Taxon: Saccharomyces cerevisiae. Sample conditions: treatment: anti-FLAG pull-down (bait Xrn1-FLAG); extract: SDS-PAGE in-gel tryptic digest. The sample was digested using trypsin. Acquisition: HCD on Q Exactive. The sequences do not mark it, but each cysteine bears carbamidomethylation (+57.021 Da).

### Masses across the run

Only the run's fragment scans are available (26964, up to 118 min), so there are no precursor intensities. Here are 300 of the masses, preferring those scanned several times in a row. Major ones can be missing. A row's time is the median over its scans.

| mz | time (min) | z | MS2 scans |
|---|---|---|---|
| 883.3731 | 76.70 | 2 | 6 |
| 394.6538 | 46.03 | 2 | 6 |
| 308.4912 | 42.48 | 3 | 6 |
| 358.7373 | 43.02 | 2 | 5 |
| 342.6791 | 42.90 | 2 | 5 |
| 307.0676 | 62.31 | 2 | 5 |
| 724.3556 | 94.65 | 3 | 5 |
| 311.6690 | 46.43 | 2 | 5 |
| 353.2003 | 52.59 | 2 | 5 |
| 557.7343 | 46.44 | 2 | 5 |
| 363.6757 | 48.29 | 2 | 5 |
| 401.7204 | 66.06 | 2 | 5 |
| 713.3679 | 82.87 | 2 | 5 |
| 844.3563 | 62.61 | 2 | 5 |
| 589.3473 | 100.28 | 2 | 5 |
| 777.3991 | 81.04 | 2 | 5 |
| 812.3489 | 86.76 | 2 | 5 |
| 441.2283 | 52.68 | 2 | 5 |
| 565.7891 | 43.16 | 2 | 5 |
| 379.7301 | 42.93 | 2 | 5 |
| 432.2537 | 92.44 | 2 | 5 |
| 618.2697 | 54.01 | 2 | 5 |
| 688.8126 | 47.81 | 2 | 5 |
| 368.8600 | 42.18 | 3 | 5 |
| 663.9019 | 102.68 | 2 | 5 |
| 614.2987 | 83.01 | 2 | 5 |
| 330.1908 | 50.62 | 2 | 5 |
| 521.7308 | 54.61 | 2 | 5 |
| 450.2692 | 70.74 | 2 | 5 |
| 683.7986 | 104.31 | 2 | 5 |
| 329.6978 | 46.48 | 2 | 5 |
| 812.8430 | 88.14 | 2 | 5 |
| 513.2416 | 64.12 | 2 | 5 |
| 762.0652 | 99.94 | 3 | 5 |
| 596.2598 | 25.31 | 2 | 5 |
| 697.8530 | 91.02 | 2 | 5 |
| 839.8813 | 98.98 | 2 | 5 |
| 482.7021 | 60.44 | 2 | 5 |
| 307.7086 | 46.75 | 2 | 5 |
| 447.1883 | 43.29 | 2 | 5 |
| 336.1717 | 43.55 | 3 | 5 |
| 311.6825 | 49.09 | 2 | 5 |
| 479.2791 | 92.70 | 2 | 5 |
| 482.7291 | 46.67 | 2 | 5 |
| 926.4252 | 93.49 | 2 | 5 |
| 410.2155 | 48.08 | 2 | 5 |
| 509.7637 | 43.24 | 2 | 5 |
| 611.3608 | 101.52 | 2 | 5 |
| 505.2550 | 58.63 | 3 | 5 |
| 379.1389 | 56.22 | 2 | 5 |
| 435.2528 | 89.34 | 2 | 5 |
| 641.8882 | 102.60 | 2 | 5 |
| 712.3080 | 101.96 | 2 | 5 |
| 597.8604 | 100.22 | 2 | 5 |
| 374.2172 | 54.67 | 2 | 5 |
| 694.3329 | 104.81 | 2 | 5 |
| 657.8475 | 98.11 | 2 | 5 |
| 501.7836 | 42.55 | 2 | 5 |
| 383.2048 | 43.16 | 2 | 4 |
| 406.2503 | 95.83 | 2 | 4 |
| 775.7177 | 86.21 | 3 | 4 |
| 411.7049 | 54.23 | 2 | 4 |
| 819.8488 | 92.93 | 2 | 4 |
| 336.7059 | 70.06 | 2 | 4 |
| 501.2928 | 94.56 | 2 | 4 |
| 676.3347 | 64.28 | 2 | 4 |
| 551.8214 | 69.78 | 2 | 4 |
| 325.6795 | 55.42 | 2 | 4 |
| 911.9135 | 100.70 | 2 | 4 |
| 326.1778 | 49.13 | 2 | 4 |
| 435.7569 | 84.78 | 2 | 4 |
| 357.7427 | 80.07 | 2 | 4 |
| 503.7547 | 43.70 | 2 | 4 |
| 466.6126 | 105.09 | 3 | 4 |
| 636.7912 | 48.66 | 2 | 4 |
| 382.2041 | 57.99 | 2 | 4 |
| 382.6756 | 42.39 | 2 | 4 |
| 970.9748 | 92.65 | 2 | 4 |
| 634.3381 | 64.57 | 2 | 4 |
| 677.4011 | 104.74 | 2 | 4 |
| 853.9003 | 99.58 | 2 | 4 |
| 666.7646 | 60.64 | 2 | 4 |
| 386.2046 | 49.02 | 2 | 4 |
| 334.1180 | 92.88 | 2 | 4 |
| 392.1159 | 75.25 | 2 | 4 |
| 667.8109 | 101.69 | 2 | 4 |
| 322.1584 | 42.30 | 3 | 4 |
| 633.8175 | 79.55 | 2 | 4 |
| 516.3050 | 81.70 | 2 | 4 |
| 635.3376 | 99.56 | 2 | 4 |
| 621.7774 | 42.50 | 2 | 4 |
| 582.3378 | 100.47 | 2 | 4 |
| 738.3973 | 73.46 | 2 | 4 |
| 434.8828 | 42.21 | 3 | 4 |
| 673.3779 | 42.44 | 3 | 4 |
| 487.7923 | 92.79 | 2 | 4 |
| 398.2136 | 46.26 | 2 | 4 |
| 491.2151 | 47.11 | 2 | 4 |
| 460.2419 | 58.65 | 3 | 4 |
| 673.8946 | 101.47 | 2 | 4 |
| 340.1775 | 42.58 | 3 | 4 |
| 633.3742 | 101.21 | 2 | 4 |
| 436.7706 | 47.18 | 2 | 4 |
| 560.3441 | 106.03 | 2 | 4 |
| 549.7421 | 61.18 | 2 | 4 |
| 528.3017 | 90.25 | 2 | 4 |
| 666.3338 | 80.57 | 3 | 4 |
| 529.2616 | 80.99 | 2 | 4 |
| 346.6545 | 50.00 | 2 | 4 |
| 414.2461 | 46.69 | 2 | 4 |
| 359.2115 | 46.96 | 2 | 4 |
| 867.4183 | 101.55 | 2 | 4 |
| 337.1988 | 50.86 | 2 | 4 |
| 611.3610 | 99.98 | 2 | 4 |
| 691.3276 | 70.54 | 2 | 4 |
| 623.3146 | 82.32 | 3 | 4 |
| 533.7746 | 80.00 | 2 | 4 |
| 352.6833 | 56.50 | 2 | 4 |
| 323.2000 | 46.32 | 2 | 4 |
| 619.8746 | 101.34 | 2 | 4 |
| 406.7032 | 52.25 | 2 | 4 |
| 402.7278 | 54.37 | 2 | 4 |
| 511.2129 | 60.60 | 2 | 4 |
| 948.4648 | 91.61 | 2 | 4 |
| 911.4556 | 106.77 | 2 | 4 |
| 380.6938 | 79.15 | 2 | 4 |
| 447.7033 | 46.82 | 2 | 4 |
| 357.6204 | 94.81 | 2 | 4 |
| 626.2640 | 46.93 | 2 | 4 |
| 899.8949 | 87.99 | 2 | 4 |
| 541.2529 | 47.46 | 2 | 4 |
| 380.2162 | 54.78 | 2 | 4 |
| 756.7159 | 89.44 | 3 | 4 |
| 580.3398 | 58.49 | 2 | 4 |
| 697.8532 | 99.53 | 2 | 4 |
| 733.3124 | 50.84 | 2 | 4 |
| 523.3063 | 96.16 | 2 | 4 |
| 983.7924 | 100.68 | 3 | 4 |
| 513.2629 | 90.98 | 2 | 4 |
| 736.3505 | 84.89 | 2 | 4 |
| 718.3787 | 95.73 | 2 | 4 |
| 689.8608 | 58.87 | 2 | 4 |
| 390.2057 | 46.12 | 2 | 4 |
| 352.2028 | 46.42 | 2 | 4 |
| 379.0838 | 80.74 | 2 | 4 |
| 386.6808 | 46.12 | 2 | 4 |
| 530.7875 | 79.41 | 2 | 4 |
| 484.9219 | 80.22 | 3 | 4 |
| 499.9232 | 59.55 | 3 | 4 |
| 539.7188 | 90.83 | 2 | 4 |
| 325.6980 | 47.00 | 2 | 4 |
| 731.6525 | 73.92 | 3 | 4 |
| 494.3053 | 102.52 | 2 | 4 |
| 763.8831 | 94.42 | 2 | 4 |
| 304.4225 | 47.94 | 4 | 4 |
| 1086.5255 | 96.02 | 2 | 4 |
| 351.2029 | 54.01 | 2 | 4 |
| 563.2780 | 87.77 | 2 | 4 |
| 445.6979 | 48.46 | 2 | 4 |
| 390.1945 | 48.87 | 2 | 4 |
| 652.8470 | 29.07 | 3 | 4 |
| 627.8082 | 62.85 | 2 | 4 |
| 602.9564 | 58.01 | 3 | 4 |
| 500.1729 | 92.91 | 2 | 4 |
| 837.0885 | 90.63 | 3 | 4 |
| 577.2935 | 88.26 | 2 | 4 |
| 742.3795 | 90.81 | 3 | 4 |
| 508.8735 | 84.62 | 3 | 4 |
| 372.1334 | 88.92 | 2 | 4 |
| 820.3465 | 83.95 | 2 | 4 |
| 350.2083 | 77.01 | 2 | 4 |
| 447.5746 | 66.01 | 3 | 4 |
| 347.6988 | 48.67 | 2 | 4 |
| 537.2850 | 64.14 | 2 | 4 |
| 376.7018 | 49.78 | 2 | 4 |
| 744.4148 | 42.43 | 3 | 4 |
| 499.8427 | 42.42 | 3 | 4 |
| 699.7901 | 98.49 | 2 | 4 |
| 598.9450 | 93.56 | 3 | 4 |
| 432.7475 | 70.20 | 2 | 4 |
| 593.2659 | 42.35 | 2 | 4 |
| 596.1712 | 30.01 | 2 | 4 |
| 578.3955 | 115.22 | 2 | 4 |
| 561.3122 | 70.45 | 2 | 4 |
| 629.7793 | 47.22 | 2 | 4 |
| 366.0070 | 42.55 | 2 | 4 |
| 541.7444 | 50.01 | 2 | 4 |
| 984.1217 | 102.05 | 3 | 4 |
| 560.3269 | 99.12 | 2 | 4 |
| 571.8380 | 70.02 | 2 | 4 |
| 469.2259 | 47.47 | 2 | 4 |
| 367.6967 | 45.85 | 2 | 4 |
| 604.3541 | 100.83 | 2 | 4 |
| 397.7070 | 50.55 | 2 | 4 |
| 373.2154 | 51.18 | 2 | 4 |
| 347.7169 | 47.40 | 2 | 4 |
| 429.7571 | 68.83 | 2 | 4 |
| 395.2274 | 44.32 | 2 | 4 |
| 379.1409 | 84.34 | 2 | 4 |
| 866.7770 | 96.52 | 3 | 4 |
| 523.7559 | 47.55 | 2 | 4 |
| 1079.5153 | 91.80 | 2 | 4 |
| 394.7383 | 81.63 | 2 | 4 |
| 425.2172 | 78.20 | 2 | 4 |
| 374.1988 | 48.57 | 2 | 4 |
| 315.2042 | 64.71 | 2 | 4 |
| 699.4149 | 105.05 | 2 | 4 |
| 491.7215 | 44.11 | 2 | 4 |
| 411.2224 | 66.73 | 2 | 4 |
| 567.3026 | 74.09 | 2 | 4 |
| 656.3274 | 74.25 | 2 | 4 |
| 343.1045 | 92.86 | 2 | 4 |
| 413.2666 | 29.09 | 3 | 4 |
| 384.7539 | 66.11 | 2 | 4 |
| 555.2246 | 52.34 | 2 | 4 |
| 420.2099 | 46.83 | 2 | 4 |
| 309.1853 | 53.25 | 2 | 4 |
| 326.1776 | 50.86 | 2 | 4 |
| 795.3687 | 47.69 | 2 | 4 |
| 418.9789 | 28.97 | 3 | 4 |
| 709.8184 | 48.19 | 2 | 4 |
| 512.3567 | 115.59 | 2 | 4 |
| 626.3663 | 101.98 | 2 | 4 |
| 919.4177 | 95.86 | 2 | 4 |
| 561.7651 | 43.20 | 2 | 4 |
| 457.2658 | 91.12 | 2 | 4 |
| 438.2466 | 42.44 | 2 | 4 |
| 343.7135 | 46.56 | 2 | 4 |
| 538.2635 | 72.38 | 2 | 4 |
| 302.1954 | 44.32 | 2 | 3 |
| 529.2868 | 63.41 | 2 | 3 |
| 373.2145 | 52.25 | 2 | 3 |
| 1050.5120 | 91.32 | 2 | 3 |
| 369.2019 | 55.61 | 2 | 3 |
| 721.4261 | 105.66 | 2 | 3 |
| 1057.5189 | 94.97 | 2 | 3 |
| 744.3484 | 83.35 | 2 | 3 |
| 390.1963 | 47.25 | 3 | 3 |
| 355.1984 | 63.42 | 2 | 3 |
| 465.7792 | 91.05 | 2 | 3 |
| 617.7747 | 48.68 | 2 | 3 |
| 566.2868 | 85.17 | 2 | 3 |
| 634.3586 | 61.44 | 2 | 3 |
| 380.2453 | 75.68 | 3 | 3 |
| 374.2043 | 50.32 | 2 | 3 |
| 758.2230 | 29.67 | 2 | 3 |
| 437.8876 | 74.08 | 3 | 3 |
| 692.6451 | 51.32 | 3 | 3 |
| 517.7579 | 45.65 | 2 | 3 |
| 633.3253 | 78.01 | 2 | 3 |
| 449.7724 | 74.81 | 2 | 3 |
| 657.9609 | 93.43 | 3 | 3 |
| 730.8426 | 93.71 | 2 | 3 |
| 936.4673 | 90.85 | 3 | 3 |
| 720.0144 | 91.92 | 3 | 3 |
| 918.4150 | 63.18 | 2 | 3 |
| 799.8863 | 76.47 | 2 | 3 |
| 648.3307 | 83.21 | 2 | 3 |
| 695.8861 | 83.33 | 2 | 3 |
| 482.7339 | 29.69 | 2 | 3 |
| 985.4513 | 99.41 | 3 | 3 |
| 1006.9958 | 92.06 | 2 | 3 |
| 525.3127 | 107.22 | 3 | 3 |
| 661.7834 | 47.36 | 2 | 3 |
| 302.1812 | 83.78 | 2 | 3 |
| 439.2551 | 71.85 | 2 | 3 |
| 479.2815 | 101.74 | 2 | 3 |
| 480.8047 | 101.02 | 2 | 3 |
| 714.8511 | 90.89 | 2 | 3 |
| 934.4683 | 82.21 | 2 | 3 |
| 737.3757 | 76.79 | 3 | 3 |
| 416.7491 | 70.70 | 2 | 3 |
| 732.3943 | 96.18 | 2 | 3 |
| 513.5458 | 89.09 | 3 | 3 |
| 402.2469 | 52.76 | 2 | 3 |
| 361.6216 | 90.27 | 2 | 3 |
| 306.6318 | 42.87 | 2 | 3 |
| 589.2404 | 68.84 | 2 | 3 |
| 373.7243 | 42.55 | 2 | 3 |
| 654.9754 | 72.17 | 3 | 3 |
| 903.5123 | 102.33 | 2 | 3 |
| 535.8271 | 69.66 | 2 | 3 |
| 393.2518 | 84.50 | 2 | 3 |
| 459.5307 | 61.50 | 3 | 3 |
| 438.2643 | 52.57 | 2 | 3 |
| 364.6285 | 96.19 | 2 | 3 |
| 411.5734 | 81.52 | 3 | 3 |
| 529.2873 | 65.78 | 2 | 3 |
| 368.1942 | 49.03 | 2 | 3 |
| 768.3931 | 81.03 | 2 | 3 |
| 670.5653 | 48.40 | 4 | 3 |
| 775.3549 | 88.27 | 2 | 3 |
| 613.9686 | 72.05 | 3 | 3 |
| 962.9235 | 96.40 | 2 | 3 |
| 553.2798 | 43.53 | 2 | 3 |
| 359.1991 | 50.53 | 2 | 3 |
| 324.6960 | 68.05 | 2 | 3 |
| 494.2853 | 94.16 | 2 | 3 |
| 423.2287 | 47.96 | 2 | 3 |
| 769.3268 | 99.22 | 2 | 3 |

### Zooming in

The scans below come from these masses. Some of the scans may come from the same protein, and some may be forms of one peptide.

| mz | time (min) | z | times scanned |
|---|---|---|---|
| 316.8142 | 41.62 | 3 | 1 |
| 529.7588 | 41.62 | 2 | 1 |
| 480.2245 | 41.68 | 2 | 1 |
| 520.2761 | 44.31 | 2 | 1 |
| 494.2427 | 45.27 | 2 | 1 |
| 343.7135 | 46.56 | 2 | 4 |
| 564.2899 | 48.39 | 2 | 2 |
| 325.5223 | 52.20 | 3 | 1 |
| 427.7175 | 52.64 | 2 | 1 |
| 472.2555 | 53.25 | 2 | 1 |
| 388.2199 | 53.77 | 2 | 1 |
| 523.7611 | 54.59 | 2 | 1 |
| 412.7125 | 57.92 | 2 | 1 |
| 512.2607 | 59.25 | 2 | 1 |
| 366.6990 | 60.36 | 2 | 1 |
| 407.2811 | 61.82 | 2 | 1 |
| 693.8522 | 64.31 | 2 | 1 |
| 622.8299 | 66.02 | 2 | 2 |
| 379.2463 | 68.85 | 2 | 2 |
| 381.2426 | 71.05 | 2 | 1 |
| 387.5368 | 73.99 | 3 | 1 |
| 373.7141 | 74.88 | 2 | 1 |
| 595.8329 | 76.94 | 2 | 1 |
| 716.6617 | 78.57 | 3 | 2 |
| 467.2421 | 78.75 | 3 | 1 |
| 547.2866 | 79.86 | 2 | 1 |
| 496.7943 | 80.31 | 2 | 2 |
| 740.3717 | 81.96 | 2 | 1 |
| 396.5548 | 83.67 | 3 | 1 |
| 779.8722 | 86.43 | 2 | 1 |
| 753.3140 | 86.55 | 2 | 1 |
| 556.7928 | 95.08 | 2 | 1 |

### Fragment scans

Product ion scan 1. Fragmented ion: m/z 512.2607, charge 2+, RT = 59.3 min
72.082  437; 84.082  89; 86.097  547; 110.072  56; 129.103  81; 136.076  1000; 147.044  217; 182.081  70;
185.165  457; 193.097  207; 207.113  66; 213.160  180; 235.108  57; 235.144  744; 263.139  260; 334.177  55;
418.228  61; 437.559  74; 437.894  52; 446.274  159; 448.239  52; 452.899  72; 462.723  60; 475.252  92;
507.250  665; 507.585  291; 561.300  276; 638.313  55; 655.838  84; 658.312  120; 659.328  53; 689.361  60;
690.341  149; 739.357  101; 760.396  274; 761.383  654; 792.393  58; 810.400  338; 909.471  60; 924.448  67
Match: VYNDEQKK
P(correct): 0.70
Source protein: Catalase T (CTT1, P06115), if the peptide is right
Assigned peaks:
* 761.383 = y6
* 924.448 = y7
* 462.723 = y7++
* 263.139 = b2
* 129.103 = y1-H2O
* 235.144 = a2
* 72.082 = V immonium
* 84.082 = K-NH3 immonium
* 136.076 = Y immonium
Probably co-isolated: IVATYGPSSK (2+), giving b2 213.160, y4 418.228, y5 475.252, y6 638.313, y7 739.357, y8 810.400, y9 909.471

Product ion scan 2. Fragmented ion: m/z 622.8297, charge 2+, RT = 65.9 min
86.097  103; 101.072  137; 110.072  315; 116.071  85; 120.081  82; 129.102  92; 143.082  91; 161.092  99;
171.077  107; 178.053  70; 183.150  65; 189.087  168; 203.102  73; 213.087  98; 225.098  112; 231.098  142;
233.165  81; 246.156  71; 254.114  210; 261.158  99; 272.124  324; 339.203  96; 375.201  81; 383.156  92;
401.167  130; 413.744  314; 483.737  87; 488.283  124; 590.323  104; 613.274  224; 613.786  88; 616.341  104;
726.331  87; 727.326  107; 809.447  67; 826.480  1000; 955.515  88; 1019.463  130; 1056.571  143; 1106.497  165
Match: STTEPIQLNNK
P(correct): 0.99
Source protein: Transposon Ty1-PR1 Gag-Pol polyprotein (TY1B-PR1, P0C2I9) (or a close relative)
Assigned peaks:
* 261.158 = y2
* 375.201 = y3
* 488.283 = y4
* 616.341 = y5
* 826.480 = y7
* 413.744 = y7++
* 955.515 = y8
* 1056.571 = y9
* 189.087 = b2
* 129.102 = y1-H2O
* 809.447 = y7-NH3
* 171.077 = b2-H2O
* 272.124 = b3-H2O
* 401.167 = b4-H2O
* 161.092 = a2
* 203.102 = internal-TT
* 213.087 = internal-TE-H2O
* 231.098 = internal-TE
* 339.203 = internal-PIQ
* 86.097 = L/I immonium
* 101.072 = Q immonium

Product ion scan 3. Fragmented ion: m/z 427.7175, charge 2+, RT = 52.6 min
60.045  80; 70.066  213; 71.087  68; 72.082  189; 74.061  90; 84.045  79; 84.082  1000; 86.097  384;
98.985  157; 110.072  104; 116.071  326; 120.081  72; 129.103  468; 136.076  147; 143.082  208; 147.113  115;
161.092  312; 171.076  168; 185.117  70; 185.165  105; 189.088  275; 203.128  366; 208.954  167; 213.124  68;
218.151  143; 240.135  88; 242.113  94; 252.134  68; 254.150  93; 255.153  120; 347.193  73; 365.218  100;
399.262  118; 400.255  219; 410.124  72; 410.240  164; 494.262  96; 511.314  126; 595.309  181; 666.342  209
Match: STATFEAK
P(correct): 0.99
Source protein: Dihydroxyacetone kinase 1 (DAK1, P54838)
Assigned peaks:
* 147.113 = y1
* 218.151 = y2
* 347.193 = y3
* 494.262 = y4
* 595.309 = y5
* 666.342 = y6
* 189.088 = b2
* 129.103 = y1-H2O
* 171.076 = b2-H2O
* 242.113 = b3-H2O
* 60.045 = a1
* 161.092 = a2
* 74.061 = T immonium
* 84.045 = E-H2O immonium
* 84.082 = K-NH3 immonium
* 120.081 = F immonium

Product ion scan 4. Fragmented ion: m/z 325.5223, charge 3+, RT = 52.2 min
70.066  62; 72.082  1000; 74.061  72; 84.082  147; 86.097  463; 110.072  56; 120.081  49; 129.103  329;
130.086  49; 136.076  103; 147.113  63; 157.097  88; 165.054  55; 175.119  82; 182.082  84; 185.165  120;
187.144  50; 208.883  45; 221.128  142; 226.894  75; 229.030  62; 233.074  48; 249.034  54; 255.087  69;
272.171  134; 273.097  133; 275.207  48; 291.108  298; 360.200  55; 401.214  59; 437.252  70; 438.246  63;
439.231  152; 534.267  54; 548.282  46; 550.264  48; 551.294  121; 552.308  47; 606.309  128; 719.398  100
Match: VGVLSEDKK
P(correct): 0.99
Source protein: Small ribosomal subunit protein uS4B (RPS9B, P05755) (or a close relative)
Assigned peaks:
* 147.113 = y1
* 74.061 = y1++
* 275.207 = y2
* 606.309 = y5
* 719.398 = y6
* 360.200 = y6++
* 438.246 = y8++
* 157.097 = b2
* 130.086 = y1-NH3
* 129.103 = a2
* 72.082 = V immonium
* 84.082 = K-NH3 immonium
* 86.097 = L/I immonium

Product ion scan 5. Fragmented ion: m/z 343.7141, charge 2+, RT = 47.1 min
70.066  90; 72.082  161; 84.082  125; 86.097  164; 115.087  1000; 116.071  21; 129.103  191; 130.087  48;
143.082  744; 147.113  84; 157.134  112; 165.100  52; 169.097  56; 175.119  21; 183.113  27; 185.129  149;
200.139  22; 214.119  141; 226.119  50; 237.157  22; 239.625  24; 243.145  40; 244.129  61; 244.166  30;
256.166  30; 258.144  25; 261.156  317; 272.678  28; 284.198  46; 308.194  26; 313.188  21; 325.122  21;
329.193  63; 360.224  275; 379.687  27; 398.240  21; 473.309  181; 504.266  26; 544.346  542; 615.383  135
Match: AAALVNK
P(correct): 0.99
Source protein: Plasma membrane ATPase 1 (PMA1, P05030)
Assigned peaks:
* 147.113 = y1
* 261.156 = y2
* 360.224 = y3
* 473.309 = y4
* 237.157 = y4++
* 544.346 = y5
* 272.678 = y5++
* 615.383 = y6
* 308.194 = y6++
* 143.082 = b2
* 214.119 = b3
* 129.103 = y1-H2O
* 130.087 = y1-NH3
* 243.145 = y2-H2O
* 244.129 = y2-NH3
* 115.087 = a2
* 157.134 = internal-AL-CO
* 185.129 = internal-AL
* 256.166 = internal-AAL
* 284.198 = internal-ALV
* 398.240 = internal-ALVN
* 72.082 = V immonium
* 84.082 = K-NH3 immonium
* 86.097 = L/I immonium

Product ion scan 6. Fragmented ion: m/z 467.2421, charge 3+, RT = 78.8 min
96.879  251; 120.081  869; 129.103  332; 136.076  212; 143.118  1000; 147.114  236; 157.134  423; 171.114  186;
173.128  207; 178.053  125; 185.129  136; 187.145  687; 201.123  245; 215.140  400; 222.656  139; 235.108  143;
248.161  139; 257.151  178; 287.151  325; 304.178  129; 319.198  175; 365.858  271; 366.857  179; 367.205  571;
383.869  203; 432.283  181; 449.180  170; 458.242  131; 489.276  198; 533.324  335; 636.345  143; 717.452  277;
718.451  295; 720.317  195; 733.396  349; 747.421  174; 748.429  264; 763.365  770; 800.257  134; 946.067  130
Match: FRPGM[Oxidation]DFTLATK
P(correct): 0.98
Source protein: Prolyl 3,4-dihydroxylase TPA1 (TPA1, P40032)
Assigned peaks:
* 147.114 = y1
* 248.161 = y2
* 319.198 = y3
* 432.283 = y4
* 533.324 = y5
* 304.178 = b2
* 720.317 = b6
* 129.103 = y1-H2O
* 287.151 = b2-NH3
* 120.081 = F immonium

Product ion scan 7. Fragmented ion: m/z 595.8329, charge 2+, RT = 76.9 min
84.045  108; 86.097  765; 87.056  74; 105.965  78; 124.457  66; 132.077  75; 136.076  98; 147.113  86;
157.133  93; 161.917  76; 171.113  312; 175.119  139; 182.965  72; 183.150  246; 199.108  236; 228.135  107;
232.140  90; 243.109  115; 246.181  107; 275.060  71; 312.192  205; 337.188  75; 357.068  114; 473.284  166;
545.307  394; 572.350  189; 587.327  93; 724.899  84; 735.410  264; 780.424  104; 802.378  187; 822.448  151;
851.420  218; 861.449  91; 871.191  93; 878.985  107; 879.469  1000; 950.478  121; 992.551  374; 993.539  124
Match: TPLGSYVAVQR
P(correct): 0.99
Source protein: Nucleolar complex protein 2 (NOC2, P39744)
Assigned peaks:
* 175.119 = y1
* 473.284 = y4
* 572.350 = y5
* 735.410 = y6
* 822.448 = y7
* 879.469 = y8
* 992.551 = y9
* 545.307 = y10++
* 199.108 = b2
* 312.192 = b3
* 861.449 = y8-H2O
* 171.113 = a2
* 228.135 = internal-VQ
* 84.045 = Q-NH3 immonium
* 86.097 = L/I immonium
* 136.076 = Y immonium

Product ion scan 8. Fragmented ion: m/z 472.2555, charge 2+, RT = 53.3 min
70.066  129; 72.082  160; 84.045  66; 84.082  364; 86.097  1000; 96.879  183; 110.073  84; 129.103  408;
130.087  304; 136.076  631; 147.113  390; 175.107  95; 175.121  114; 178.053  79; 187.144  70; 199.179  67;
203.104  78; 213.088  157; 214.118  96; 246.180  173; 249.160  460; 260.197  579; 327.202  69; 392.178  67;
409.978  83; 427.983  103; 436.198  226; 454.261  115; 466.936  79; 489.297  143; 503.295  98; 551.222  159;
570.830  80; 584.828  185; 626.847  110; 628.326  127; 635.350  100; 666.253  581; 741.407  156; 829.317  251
Match: TTICHALK
P(correct): 0.98
Source protein: Ribosomal RNA-processing protein 12 (RRP12, Q12754)
Assigned peaks:
* 147.113 = y1
* 260.197 = y2
* 628.326 = y5
* 741.407 = y6
* 203.104 = b2
* 129.103 = y1-H2O
* 130.087 = y1-NH3
* 175.107 = a2
* 84.082 = K-NH3 immonium
* 86.097 = L/I immonium
* 110.073 = H immonium

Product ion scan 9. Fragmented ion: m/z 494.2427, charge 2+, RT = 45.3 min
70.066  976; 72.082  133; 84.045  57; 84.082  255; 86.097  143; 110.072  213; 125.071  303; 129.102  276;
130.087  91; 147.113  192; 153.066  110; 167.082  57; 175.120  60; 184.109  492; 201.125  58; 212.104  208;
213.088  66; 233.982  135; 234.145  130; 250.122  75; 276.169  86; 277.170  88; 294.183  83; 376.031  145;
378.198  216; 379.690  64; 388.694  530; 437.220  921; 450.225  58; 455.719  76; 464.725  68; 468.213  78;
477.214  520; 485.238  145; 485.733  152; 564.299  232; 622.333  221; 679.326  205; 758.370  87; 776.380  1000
Match: NPPDSVSGSK
P(correct): 0.99
Source protein: Eukaryotic translation initiation factor 5 (TIF5, P38431)
Assigned peaks:
* 147.113 = y1
* 234.145 = y2
* 378.198 = y4
* 564.299 = y6
* 679.326 = y7
* 776.380 = y8
* 388.694 = y8++
* 437.220 = y9++
* 212.104 = b2
* 129.102 = y1-H2O
* 130.087 = y1-NH3
* 758.370 = y8-H2O
* 379.690 = y8-H2O++
* 184.109 = a2
* 485.238 = prec-H2O++
* 485.733 = prec-NH3++
* 213.088 = internal-PD
* 70.066 = P immonium
* 72.082 = V immonium
* 84.082 = K-NH3 immonium

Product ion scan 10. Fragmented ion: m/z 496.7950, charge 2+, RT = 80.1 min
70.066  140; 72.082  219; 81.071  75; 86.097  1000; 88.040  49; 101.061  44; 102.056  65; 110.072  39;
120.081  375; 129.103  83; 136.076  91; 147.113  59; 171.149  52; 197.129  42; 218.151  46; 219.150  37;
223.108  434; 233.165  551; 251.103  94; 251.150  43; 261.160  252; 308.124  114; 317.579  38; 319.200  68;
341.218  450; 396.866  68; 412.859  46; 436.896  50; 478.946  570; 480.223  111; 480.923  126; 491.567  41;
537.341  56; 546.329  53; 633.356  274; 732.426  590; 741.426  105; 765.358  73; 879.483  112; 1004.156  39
Match: LFVSNLTAK
P(correct): 0.99
Source protein: Essential nuclear protein 1 (ENP1, P38333)
Assigned peaks:
* 147.113 = y1
* 218.151 = y2
* 319.200 = y3
* 546.329 = y5
* 633.356 = y6
* 732.426 = y7
* 261.160 = b2
* 129.103 = y1-H2O
* 233.165 = a2
* 72.082 = V immonium
* 86.097 = L/I immonium
* 120.081 = F immonium

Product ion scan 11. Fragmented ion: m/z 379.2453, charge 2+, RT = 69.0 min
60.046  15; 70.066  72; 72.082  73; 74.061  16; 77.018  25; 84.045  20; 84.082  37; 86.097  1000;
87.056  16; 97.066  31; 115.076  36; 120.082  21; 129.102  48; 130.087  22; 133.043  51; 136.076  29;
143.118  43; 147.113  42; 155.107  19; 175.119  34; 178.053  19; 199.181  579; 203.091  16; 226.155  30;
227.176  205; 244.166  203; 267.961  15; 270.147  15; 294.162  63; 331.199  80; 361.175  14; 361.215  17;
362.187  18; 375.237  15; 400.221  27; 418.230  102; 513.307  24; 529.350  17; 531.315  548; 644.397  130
Match: LLLSSPK
P(correct): 0.99
Source protein: Importin subunit alpha (SRP1, Q02821)
Assigned peaks:
* 147.113 = y1
* 244.166 = y2
* 331.199 = y3
* 418.230 = y4
* 531.315 = y5
* 644.397 = y6
* 227.176 = b2
* 129.102 = y1-H2O
* 130.087 = y1-NH3
* 226.155 = y2-H2O
* 400.221 = y4-H2O
* 513.307 = y5-H2O
* 199.181 = a2
* 60.046 = S immonium
* 70.066 = P immonium
* 84.082 = K-NH3 immonium
* 86.097 = L/I immonium

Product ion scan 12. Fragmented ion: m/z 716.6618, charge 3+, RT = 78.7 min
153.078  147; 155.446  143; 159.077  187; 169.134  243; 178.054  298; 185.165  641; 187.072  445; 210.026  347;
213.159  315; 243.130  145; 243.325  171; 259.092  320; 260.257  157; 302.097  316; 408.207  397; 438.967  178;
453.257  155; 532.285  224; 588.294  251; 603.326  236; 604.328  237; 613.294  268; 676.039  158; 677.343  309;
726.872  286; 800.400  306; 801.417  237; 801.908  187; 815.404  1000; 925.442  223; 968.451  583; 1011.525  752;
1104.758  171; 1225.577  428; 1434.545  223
Match: ADDSCFVKPYM[Oxidation]NDETVIK
P(correct): 0.90
Source protein: [NU+] prion formation protein 1 (NEW1, Q08972)
Assigned peaks:
* 1225.577 = y10
* 613.294 = y10++
* 677.343 = y11++
* 726.872 = y12++
* 800.400 = y13++
* 187.072 = b2
* 302.097 = b3
* 159.077 = a2

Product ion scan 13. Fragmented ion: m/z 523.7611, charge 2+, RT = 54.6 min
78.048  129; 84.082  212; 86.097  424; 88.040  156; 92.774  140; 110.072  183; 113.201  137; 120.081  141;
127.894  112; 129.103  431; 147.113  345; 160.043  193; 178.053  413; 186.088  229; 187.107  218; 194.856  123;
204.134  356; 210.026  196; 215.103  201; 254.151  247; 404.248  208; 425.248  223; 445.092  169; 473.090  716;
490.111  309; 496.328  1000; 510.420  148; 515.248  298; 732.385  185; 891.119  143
Match: ANENDVSIGK
P(correct): 0.99
Source protein: Pre-rRNA-processing protein IPI3 (IPI3, P53877)
Assigned peaks:
* 147.113 = y1
* 204.134 = y2
* 404.248 = y4
* 732.385 = y7
* 186.088 = b2
* 129.103 = y1-H2O
* 187.107 = y2-NH3
* 515.248 = prec-NH3++
* 84.082 = K-NH3 immonium
* 86.097 = L/I immonium
* 88.040 = D immonium

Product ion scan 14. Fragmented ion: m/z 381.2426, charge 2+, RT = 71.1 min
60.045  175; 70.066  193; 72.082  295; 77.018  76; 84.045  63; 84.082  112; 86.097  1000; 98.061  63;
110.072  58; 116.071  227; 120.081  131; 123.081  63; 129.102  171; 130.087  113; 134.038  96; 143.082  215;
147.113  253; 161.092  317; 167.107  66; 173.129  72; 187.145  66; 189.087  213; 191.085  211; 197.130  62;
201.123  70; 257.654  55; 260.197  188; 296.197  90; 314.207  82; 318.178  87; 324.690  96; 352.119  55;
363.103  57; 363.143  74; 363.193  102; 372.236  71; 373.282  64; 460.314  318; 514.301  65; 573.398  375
Match: STISIIK
P(correct): 0.98
Source protein: Transposon Ty1-PR1 Gag-Pol polyprotein (TY1B-PR1, P0C2I9) (or a close relative)
Assigned peaks:
* 147.113 = y1
* 260.197 = y2
* 373.282 = y3
* 460.314 = y4
* 573.398 = y5
* 189.087 = b2
* 129.102 = y1-H2O
* 130.087 = y1-NH3
* 60.045 = a1
* 161.092 = a2
* 372.236 = prec-H2O++
* 173.129 = internal-IS-CO
* 201.123 = internal-IS
* 296.197 = internal-ISI-H2O
* 314.207 = internal-ISI
* 84.082 = K-NH3 immonium
* 86.097 = L/I immonium

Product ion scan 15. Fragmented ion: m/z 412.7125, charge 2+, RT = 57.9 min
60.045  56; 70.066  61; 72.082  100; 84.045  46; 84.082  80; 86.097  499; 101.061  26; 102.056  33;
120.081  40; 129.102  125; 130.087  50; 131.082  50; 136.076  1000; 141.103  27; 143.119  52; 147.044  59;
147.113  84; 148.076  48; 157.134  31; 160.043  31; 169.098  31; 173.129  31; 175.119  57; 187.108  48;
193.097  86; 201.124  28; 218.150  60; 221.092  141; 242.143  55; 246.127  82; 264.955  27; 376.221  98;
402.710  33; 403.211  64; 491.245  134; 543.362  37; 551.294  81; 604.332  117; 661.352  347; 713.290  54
Match: YGLDGTAK
P(correct): 0.99
Source protein: Dihydroxyacetone kinase 1 (DAK1, P54838)
Assigned peaks:
* 147.113 = y1
* 218.150 = y2
* 376.221 = y4
* 491.245 = y5
* 246.127 = y5++
* 604.332 = y6
* 661.352 = y7
* 221.092 = b2
* 129.102 = y1-H2O
* 130.087 = y1-NH3
* 201.124 = y2-NH3
* 193.097 = a2
* 84.082 = K-NH3 immonium
* 86.097 = L/I immonium
* 136.076 = Y immonium

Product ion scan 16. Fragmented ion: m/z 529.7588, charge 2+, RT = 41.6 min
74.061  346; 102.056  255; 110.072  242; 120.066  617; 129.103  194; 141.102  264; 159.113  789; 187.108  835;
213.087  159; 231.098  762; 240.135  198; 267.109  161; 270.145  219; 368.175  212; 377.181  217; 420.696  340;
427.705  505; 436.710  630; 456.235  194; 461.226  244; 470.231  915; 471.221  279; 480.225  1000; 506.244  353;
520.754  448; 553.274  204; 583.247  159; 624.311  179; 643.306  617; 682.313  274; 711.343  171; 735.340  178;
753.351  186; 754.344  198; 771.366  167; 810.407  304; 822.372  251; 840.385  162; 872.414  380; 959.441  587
Match: VSTQHEKET
P(correct): 0.99
Source protein: Plasma membrane ATPase 1 (PMA1, P05030)
Assigned peaks:
* 120.066 = y1
* 506.244 = y4
* 643.306 = y5
* 771.366 = y6
* 872.414 = y7
* 436.710 = y7++
* 959.441 = y8
* 480.225 = y8++
* 187.108 = b2
* 553.274 = b5
* 682.313 = b6
* 810.407 = b7
* 470.231 = b8++
* 102.056 = y1-H2O
* 231.098 = y2-H2O
* 753.351 = y6-H2O
* 754.344 = y6-NH3
* 377.181 = y6-H2O++
* 427.705 = y7-H2O++
* 471.221 = y8-H2O++
* 270.145 = b3-H2O
* 461.226 = b8-H2O++
* 159.113 = a2
* 520.754 = prec-H2O++
* 267.109 = internal-HE
* 74.061 = T immonium
* 110.072 = H immonium

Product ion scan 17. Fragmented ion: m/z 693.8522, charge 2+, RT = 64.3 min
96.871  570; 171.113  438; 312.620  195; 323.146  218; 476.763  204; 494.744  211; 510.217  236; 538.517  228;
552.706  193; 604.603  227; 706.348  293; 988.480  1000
Match: VAVEPANPVEM[Oxidation]SK
P(correct): 0.90
Source protein: Ribosome assembly protein 1 (RIA1, P53893)
Assigned peaks:
* 706.348 = y6
* 988.480 = y9
* 494.744 = y9++
* 171.113 = b2

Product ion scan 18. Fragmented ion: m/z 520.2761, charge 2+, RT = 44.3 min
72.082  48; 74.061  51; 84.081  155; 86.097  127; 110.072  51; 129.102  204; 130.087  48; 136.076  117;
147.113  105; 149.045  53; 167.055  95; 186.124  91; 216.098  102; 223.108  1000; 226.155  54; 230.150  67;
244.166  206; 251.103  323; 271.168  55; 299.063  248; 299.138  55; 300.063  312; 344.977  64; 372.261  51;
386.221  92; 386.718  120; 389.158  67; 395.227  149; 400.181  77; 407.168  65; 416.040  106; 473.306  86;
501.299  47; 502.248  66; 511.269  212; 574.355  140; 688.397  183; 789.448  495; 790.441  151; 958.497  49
Match: SYTNTTKPK
P(correct): 0.99
Source protein: Transposon Ty1-PR1 Gag-Pol polyprotein (TY1B-PR1, P0C2I9) (or a close relative)
Assigned peaks:
* 147.113 = y1
* 244.166 = y2
* 372.261 = y3
* 473.306 = y4
* 574.355 = y5
* 688.397 = y6
* 789.448 = y7
* 395.227 = y7++
* 251.103 = b2
* 129.102 = y1-H2O
* 130.087 = y1-NH3
* 226.155 = y2-H2O
* 386.221 = y7-H2O++
* 386.718 = y7-NH3++
* 223.108 = a2
* 511.269 = prec-H2O++
* 216.098 = internal-TN
* 230.150 = internal-TK
* 74.061 = T immonium
* 84.081 = K-NH3 immonium
* 136.076 = Y immonium

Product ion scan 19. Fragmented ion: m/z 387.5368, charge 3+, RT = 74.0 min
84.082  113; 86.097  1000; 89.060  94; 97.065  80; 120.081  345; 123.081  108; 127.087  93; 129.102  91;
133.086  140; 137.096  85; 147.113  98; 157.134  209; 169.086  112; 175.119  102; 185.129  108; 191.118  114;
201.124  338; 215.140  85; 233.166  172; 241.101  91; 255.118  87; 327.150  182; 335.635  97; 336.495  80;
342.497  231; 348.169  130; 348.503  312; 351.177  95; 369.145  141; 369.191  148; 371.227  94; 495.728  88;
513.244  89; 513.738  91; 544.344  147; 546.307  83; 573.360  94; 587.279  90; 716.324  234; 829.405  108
Match: LAFLESTHDK
P(correct): 0.99
Source protein: Alpha-1,2-mannosyltransferase MNN2 (MNN2, P38069)
Assigned peaks:
* 147.113 = y1
* 587.279 = y5
* 716.324 = y6
* 829.405 = y7
* 185.129 = b2
* 129.102 = y1-H2O
* 157.134 = a2
* 84.082 = K-NH3 immonium
* 86.097 = L/I immonium
* 120.081 = F immonium

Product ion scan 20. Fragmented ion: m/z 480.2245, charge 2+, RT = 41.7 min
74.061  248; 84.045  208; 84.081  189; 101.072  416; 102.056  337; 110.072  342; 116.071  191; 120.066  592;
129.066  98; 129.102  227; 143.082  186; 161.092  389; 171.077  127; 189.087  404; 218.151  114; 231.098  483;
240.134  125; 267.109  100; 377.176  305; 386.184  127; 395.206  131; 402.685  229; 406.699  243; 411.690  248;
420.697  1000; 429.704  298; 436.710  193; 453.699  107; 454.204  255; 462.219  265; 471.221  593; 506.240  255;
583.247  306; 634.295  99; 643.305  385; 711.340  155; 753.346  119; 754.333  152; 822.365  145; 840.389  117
Against scan 16, this peptide measures about 99.07 Da lighter. The peaks in common include scan 16's y1, y4, y5 and y7++. Shifted by that mass, divided by the ion's charge: that scan's b5 to 454.204 (b4 here), b6 to 583.247 (b5 here), b7 to 711.340 (b6 here), b8++ to 420.697 (b7++ here).
Match: STQHEKET
P(correct): 0.99
Source protein: Plasma membrane ATPase 1 (PMA1, P05030)
Assigned peaks:
* 120.066 = y1
* 506.240 = y4
* 643.305 = y5
* 386.184 = y6++
* 436.710 = y7++
* 189.087 = b2
* 454.204 = b4
* 583.247 = b5
* 711.340 = b6
* 840.389 = b7
* 420.697 = b7++
* 102.056 = y1-H2O
* 231.098 = y2-H2O
* 753.346 = y6-H2O
* 754.333 = y6-NH3
* 377.176 = y6-H2O++
* 171.077 = b2-H2O
* 822.365 = b7-H2O
* 411.690 = b7-H2O++
* 161.092 = a2
* 471.221 = prec-H2O++
* 267.109 = internal-HE
* 395.206 = internal-HEK
* 74.061 = T immonium
* 84.045 = E-H2O immonium
* 84.081 = K-NH3 immonium
* 101.072 = Q immonium
* 110.072 = H immonium

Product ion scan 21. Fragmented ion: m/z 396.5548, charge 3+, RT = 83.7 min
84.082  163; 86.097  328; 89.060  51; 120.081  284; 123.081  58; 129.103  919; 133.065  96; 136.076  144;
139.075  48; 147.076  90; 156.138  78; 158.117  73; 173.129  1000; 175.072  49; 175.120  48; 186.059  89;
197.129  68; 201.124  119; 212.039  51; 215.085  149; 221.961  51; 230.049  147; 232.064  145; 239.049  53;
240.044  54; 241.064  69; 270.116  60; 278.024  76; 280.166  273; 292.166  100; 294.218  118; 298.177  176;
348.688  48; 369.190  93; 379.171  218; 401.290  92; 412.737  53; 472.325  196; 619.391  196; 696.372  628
Match: SLYKPSAFFK
P(correct): 0.90
Source protein: Essential nuclear protein 1 (ENP1, P38333)
Assigned peaks:
* 696.372 = y6
* 348.688 = y6++
* 412.737 = y7++
* 201.124 = b2
* 129.103 = y1-H2O
* 173.129 = a2
* 84.082 = K-NH3 immonium
* 86.097 = L/I immonium
* 120.081 = F immonium
* 136.076 = Y immonium

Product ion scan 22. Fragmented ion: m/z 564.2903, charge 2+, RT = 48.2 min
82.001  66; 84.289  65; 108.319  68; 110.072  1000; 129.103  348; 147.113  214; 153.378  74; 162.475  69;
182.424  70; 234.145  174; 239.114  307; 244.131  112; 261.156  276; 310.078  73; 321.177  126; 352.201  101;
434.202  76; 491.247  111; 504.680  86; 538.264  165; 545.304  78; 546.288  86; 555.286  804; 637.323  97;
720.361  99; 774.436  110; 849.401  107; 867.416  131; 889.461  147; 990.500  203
Match: HTDAIVTENK
P(correct): 0.99
Source protein: Gamma-glutamyl phosphate reductase (PRO2, P54885)
Assigned peaks:
* 147.113 = y1
* 261.156 = y2
* 491.247 = y4
* 352.201 = y6++
* 774.436 = y7
* 889.461 = y8
* 990.500 = y9
* 239.114 = b2
* 538.264 = b5
* 637.323 = b6
* 867.416 = b8
* 129.103 = y1-H2O
* 244.131 = y2-NH3
* 720.361 = b7-H2O
* 849.401 = b8-H2O
* 555.286 = prec-H2O++
* 110.072 = H immonium

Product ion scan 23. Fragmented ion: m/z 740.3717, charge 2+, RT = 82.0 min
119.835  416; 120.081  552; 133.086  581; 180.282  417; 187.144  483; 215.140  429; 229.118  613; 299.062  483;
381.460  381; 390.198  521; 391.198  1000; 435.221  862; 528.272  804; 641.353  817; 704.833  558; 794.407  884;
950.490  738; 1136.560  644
Match: ITEDAGVSAFVNEK
P(correct): 0.90
Source protein: Protein-lysine N-methyltransferase EFM1 (EFM1, P38732)
Assigned peaks:
* 390.198 = y3
* 794.407 = y7
* 950.490 = y9
* 1136.560 = y11
* 215.140 = b2
* 187.144 = a2
* 120.081 = F immonium

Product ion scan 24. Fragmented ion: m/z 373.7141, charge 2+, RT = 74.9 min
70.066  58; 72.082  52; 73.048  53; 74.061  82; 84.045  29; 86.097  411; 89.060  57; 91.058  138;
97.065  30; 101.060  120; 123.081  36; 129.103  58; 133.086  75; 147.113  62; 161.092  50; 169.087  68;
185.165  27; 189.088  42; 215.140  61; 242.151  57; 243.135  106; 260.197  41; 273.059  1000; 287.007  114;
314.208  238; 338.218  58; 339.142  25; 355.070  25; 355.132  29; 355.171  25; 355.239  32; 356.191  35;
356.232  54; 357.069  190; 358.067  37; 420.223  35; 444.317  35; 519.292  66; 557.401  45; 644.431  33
Match: GGIVSWK
P(correct): 0.95
Source protein: Pyruvate dehydrogenase complex protein X component, mitochondrial (PDX1, P16451)
Assigned peaks:
* 147.113 = y1
* 420.223 = y3
* 519.292 = y4
* 129.103 = y1-H2O
* 72.082 = V immonium
* 86.097 = L/I immonium

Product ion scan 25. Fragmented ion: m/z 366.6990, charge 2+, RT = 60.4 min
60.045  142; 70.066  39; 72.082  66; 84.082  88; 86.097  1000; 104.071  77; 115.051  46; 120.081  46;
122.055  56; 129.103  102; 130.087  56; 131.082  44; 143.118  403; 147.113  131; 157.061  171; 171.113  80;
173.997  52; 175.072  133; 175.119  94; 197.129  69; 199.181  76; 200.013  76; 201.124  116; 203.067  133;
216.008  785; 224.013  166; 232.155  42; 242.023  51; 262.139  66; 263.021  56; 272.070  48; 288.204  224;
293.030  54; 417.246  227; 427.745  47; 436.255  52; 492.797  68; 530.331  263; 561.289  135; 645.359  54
Match: SDAQAIK
P(correct): 0.85
Source protein: Small ribosomal subunit protein uS2A (RPS0A, P32905)
Assigned peaks:
* 147.113 = y1
* 530.331 = y5
* 645.359 = y6
* 203.067 = b2
* 129.103 = y1-H2O
* 130.087 = y1-NH3
* 60.045 = a1
* 175.072 = a2
* 84.082 = K-NH3 immonium
* 86.097 = L/I immonium

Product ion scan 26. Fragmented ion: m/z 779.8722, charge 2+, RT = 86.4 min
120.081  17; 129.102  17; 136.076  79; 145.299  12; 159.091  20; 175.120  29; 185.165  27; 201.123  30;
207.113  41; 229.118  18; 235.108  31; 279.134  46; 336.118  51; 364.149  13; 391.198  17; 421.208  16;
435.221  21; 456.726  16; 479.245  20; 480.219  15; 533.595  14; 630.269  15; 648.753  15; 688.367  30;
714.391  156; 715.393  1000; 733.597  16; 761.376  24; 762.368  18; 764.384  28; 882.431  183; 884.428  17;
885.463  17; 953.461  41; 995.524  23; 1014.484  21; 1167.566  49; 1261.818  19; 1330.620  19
Match: DLYGDLPYSTTASR
P(correct): 0.90
Source protein: Cysteine proteinase 1, mitochondrial (LAP3, Q01532)
Assigned peaks:
* 175.120 = y1
* 882.431 = y8
* 995.524 = y9
* 1167.566 = y11
* 1330.620 = y12
* 229.118 = b2
* 201.123 = a2
* 136.076 = Y immonium

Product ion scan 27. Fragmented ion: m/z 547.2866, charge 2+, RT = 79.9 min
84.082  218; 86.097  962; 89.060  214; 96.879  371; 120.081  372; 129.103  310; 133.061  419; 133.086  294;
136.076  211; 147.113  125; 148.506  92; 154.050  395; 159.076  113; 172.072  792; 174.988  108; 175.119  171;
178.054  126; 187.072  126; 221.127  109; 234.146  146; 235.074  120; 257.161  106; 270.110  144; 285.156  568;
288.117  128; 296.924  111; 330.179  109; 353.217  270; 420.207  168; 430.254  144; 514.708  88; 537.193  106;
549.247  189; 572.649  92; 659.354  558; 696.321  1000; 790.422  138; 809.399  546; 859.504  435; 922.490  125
Match: GNLLFEGESK
P(correct): 0.90
Source protein: Pre-rRNA-processing protein IPI3 (IPI3, P53877)
Assigned peaks:
* 147.113 = y1
* 234.146 = y2
* 420.207 = y4
* 549.247 = y5
* 696.321 = y6
* 809.399 = y7
* 922.490 = y8
* 172.072 = b2
* 285.156 = b3
* 129.103 = y1-H2O
* 257.161 = a3
* 159.076 = internal-EG-CO
* 187.072 = internal-EG
* 84.082 = K-NH3 immonium
* 86.097 = L/I immonium
* 120.081 = F immonium

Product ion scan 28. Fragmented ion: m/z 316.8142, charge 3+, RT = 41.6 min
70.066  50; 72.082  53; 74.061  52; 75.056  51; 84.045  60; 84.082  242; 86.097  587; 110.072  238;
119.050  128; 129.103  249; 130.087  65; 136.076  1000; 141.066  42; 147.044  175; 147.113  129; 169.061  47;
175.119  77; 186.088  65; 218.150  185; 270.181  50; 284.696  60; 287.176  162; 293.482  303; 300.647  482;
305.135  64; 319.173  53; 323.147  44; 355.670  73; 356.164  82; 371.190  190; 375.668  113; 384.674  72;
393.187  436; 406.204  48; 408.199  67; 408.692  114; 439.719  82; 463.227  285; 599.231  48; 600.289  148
Match: YGQHGSGSR
P(correct): 0.99
Source protein: Hornerin (HRNR, Q86YZ3, Homo sapiens), a common contaminant
Assigned peaks:
* 175.119 = y1
* 319.173 = y3
* 406.204 = y4
* 463.227 = y5
* 600.289 = y6
* 300.647 = y6++
* 393.187 = y8++
* 355.670 = y7-H2O++
* 356.164 = y7-NH3++
* 384.674 = y8-NH3++
* 186.088 = internal-GQ
* 323.147 = internal-GQH
* 84.045 = Q-NH3 immonium
* 110.072 = H immonium
* 136.076 = Y immonium

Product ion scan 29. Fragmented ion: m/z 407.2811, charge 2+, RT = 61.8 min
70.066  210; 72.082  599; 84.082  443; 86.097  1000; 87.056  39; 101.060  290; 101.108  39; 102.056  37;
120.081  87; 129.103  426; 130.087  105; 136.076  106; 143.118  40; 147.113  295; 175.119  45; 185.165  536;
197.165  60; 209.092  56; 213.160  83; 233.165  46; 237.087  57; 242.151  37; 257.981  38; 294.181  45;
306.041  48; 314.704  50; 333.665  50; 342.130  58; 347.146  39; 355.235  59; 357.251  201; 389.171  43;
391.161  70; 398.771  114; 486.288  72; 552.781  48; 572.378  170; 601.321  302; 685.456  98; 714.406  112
Match: KILQLAK
P(correct): 0.90
Source protein: Essential nuclear protein 1 (ENP1, P38333)
Assigned peaks:
* 147.113 = y1
* 572.378 = y5
* 685.456 = y6
* 129.103 = y1-H2O
* 130.087 = y1-NH3
* 233.165 = b4-H2O++
* 101.108 = a1
* 398.771 = prec-NH3++
* 355.235 = internal-ILQ
* 84.082 = K-NH3 immonium
* 86.097 = L/I immonium

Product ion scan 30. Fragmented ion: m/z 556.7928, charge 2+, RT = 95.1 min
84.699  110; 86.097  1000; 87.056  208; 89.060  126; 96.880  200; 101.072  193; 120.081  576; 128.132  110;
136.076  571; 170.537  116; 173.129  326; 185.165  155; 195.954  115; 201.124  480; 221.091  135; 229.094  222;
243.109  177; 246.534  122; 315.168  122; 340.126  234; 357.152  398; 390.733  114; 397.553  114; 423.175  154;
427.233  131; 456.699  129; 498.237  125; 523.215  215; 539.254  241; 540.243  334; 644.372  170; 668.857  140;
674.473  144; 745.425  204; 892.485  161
Match: YGFTQLLDR
P(correct): 0.90
Source protein: tRNA (guanosine(18)-2'-O)-methyltransferase (TRM3, Q07527)
Assigned peaks:
* 644.372 = y5
* 745.425 = y6
* 892.485 = y7
* 221.091 = b2
* 86.097 = L/I immonium
* 101.072 = Q immonium
* 120.081 = F immonium
* 136.076 = Y immonium

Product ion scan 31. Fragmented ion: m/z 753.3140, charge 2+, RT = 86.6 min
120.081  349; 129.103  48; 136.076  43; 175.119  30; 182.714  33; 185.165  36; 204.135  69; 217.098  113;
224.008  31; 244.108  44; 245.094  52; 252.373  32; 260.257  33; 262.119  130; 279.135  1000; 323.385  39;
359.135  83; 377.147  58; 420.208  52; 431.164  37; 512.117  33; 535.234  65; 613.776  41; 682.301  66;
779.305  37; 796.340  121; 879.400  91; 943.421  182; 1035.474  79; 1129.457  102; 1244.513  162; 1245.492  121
Match: FNDDAFNFDSEGK
P(correct): 0.99
Source protein: Ribosomal RNA-processing protein 12 (RRP12, Q12754)
Assigned peaks:
* 204.135 = y2
* 420.208 = y4
* 535.234 = y5
* 682.301 = y6
* 796.340 = y7
* 943.421 = y8
* 1244.513 = y11
* 262.119 = b2
* 377.147 = b3
* 129.103 = y1-H2O
* 244.108 = b2-H2O
* 245.094 = b2-NH3
* 359.135 = b3-H2O
* 120.081 = F immonium

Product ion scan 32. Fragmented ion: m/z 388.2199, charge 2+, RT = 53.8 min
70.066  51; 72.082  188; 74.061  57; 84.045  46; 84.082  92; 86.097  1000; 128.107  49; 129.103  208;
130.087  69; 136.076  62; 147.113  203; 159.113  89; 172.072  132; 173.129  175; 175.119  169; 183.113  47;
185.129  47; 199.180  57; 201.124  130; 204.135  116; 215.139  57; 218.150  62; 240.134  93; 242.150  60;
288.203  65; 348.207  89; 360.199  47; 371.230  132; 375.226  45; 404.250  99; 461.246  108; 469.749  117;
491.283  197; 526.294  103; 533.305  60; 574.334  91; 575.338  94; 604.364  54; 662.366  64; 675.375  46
Match: GNISSGLK
P(correct): 0.99
Source protein: Essential nuclear protein 1 (ENP1, P38333)
Assigned peaks:
* 147.113 = y1
* 404.250 = y4
* 491.283 = y5
* 604.364 = y6
* 172.072 = b2
* 129.103 = y1-H2O
* 130.087 = y1-NH3
* 84.082 = K-NH3 immonium
* 86.097 = L/I immonium

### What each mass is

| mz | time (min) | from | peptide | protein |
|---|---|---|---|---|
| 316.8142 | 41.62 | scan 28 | YGQHGSGSR | HRNR of Homo sapiens, a contaminant |
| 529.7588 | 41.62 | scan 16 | VSTQHEKET | PMA1 |
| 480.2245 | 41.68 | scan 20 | STQHEKET | PMA1 |
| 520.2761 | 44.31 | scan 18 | SYTNTTKPK | TY1B-PR1 (or a close relative) |
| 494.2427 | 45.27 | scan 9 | NPPDSVSGSK | TIF5 |
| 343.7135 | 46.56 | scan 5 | AAALVNK | PMA1 |
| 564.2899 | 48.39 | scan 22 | HTDAIVTENK | PRO2 |
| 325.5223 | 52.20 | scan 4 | VGVLSEDKK | RPS9B (or a close relative) |
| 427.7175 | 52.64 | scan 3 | STATFEAK | DAK1 |
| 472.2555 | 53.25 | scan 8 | TTICHALK | RRP12 |
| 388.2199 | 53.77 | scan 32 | GNISSGLK | ENP1 |
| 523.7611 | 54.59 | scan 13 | ANENDVSIGK | IPI3 |
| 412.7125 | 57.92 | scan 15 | YGLDGTAK | DAK1 |
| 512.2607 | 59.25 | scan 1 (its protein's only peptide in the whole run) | VYNDEQKK (uncertain) | CTT1, if the peptide is right (rests on one peptide) |
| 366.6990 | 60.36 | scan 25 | SDAQAIK | RPS0A |
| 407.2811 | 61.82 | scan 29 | KILQLAK | ENP1 |
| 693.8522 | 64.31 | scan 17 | VAVEPANPVEM[Oxidation]SK | RIA1 |
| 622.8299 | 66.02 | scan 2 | STTEPIQLNNK | TY1B-PR1 (or a close relative) |
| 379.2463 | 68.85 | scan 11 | LLLSSPK | SRP1 |
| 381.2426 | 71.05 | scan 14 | STISIIK | TY1B-PR1 (or a close relative) |
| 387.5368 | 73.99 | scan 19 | LAFLESTHDK | MNN2 |
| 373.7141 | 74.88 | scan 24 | GGIVSWK | PDX1 |
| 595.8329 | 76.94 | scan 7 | TPLGSYVAVQR | NOC2 |
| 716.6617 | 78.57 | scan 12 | ADDSCFVKPYM[Oxidation]NDETVIK | NEW1 |
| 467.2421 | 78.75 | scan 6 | FRPGM[Oxidation]DFTLATK | TPA1 |
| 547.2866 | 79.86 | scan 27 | GNLLFEGESK | IPI3 |
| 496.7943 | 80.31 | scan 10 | LFVSNLTAK | ENP1 |
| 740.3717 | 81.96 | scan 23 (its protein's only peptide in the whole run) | ITEDAGVSAFVNEK | EFM1 (rests on one peptide) |
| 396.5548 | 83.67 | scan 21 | SLYKPSAFFK | ENP1 |
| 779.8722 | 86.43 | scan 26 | DLYGDLPYSTTASR | LAP3 |
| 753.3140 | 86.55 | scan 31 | FNDDAFNFDSEGK | RRP12 |
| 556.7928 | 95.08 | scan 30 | YGFTQLLDR | TRM3 |

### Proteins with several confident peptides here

- Scans 2, 14 and 18: 3 peptides of Transposon Ty1-PR1 Gag-Pol polyprotein (TY1B-PR1, P0C2I9). These scans cover residues 373-381, 420-430 and 1688-1694 of its 1755 residues. Each could also come from a close relative.
- Scans 3 and 15: 2 peptides of Dihydroxyacetone kinase 1 (DAK1, P54838). These scans cover residues 171-178 and 545-552 of its 584 residues.
- Scans 5, 16 and 20: 3 peptides of Plasma membrane ATPase 1 (PMA1, P05030). These scans cover residues 272-278 and 910-918 of its 918 residues.
- Scans 8 and 31: 2 peptides of Ribosomal RNA-processing protein 12 (RRP12, Q12754). These scans cover residues 602-609 and 1122-1134 of its 1228 residues.
- Scans 10, 21, 29 and 32: 4 peptides of Essential nuclear protein 1 (ENP1, P38333). These scans cover residues 61-67, 192-199, 265-273 and 310-319 of its 483 residues.
- Scans 13 and 27: 2 peptides of Pre-rRNA-processing protein IPI3 (IPI3, P53877). These scans cover residues 237-246 and 408-417 of its 555 residues.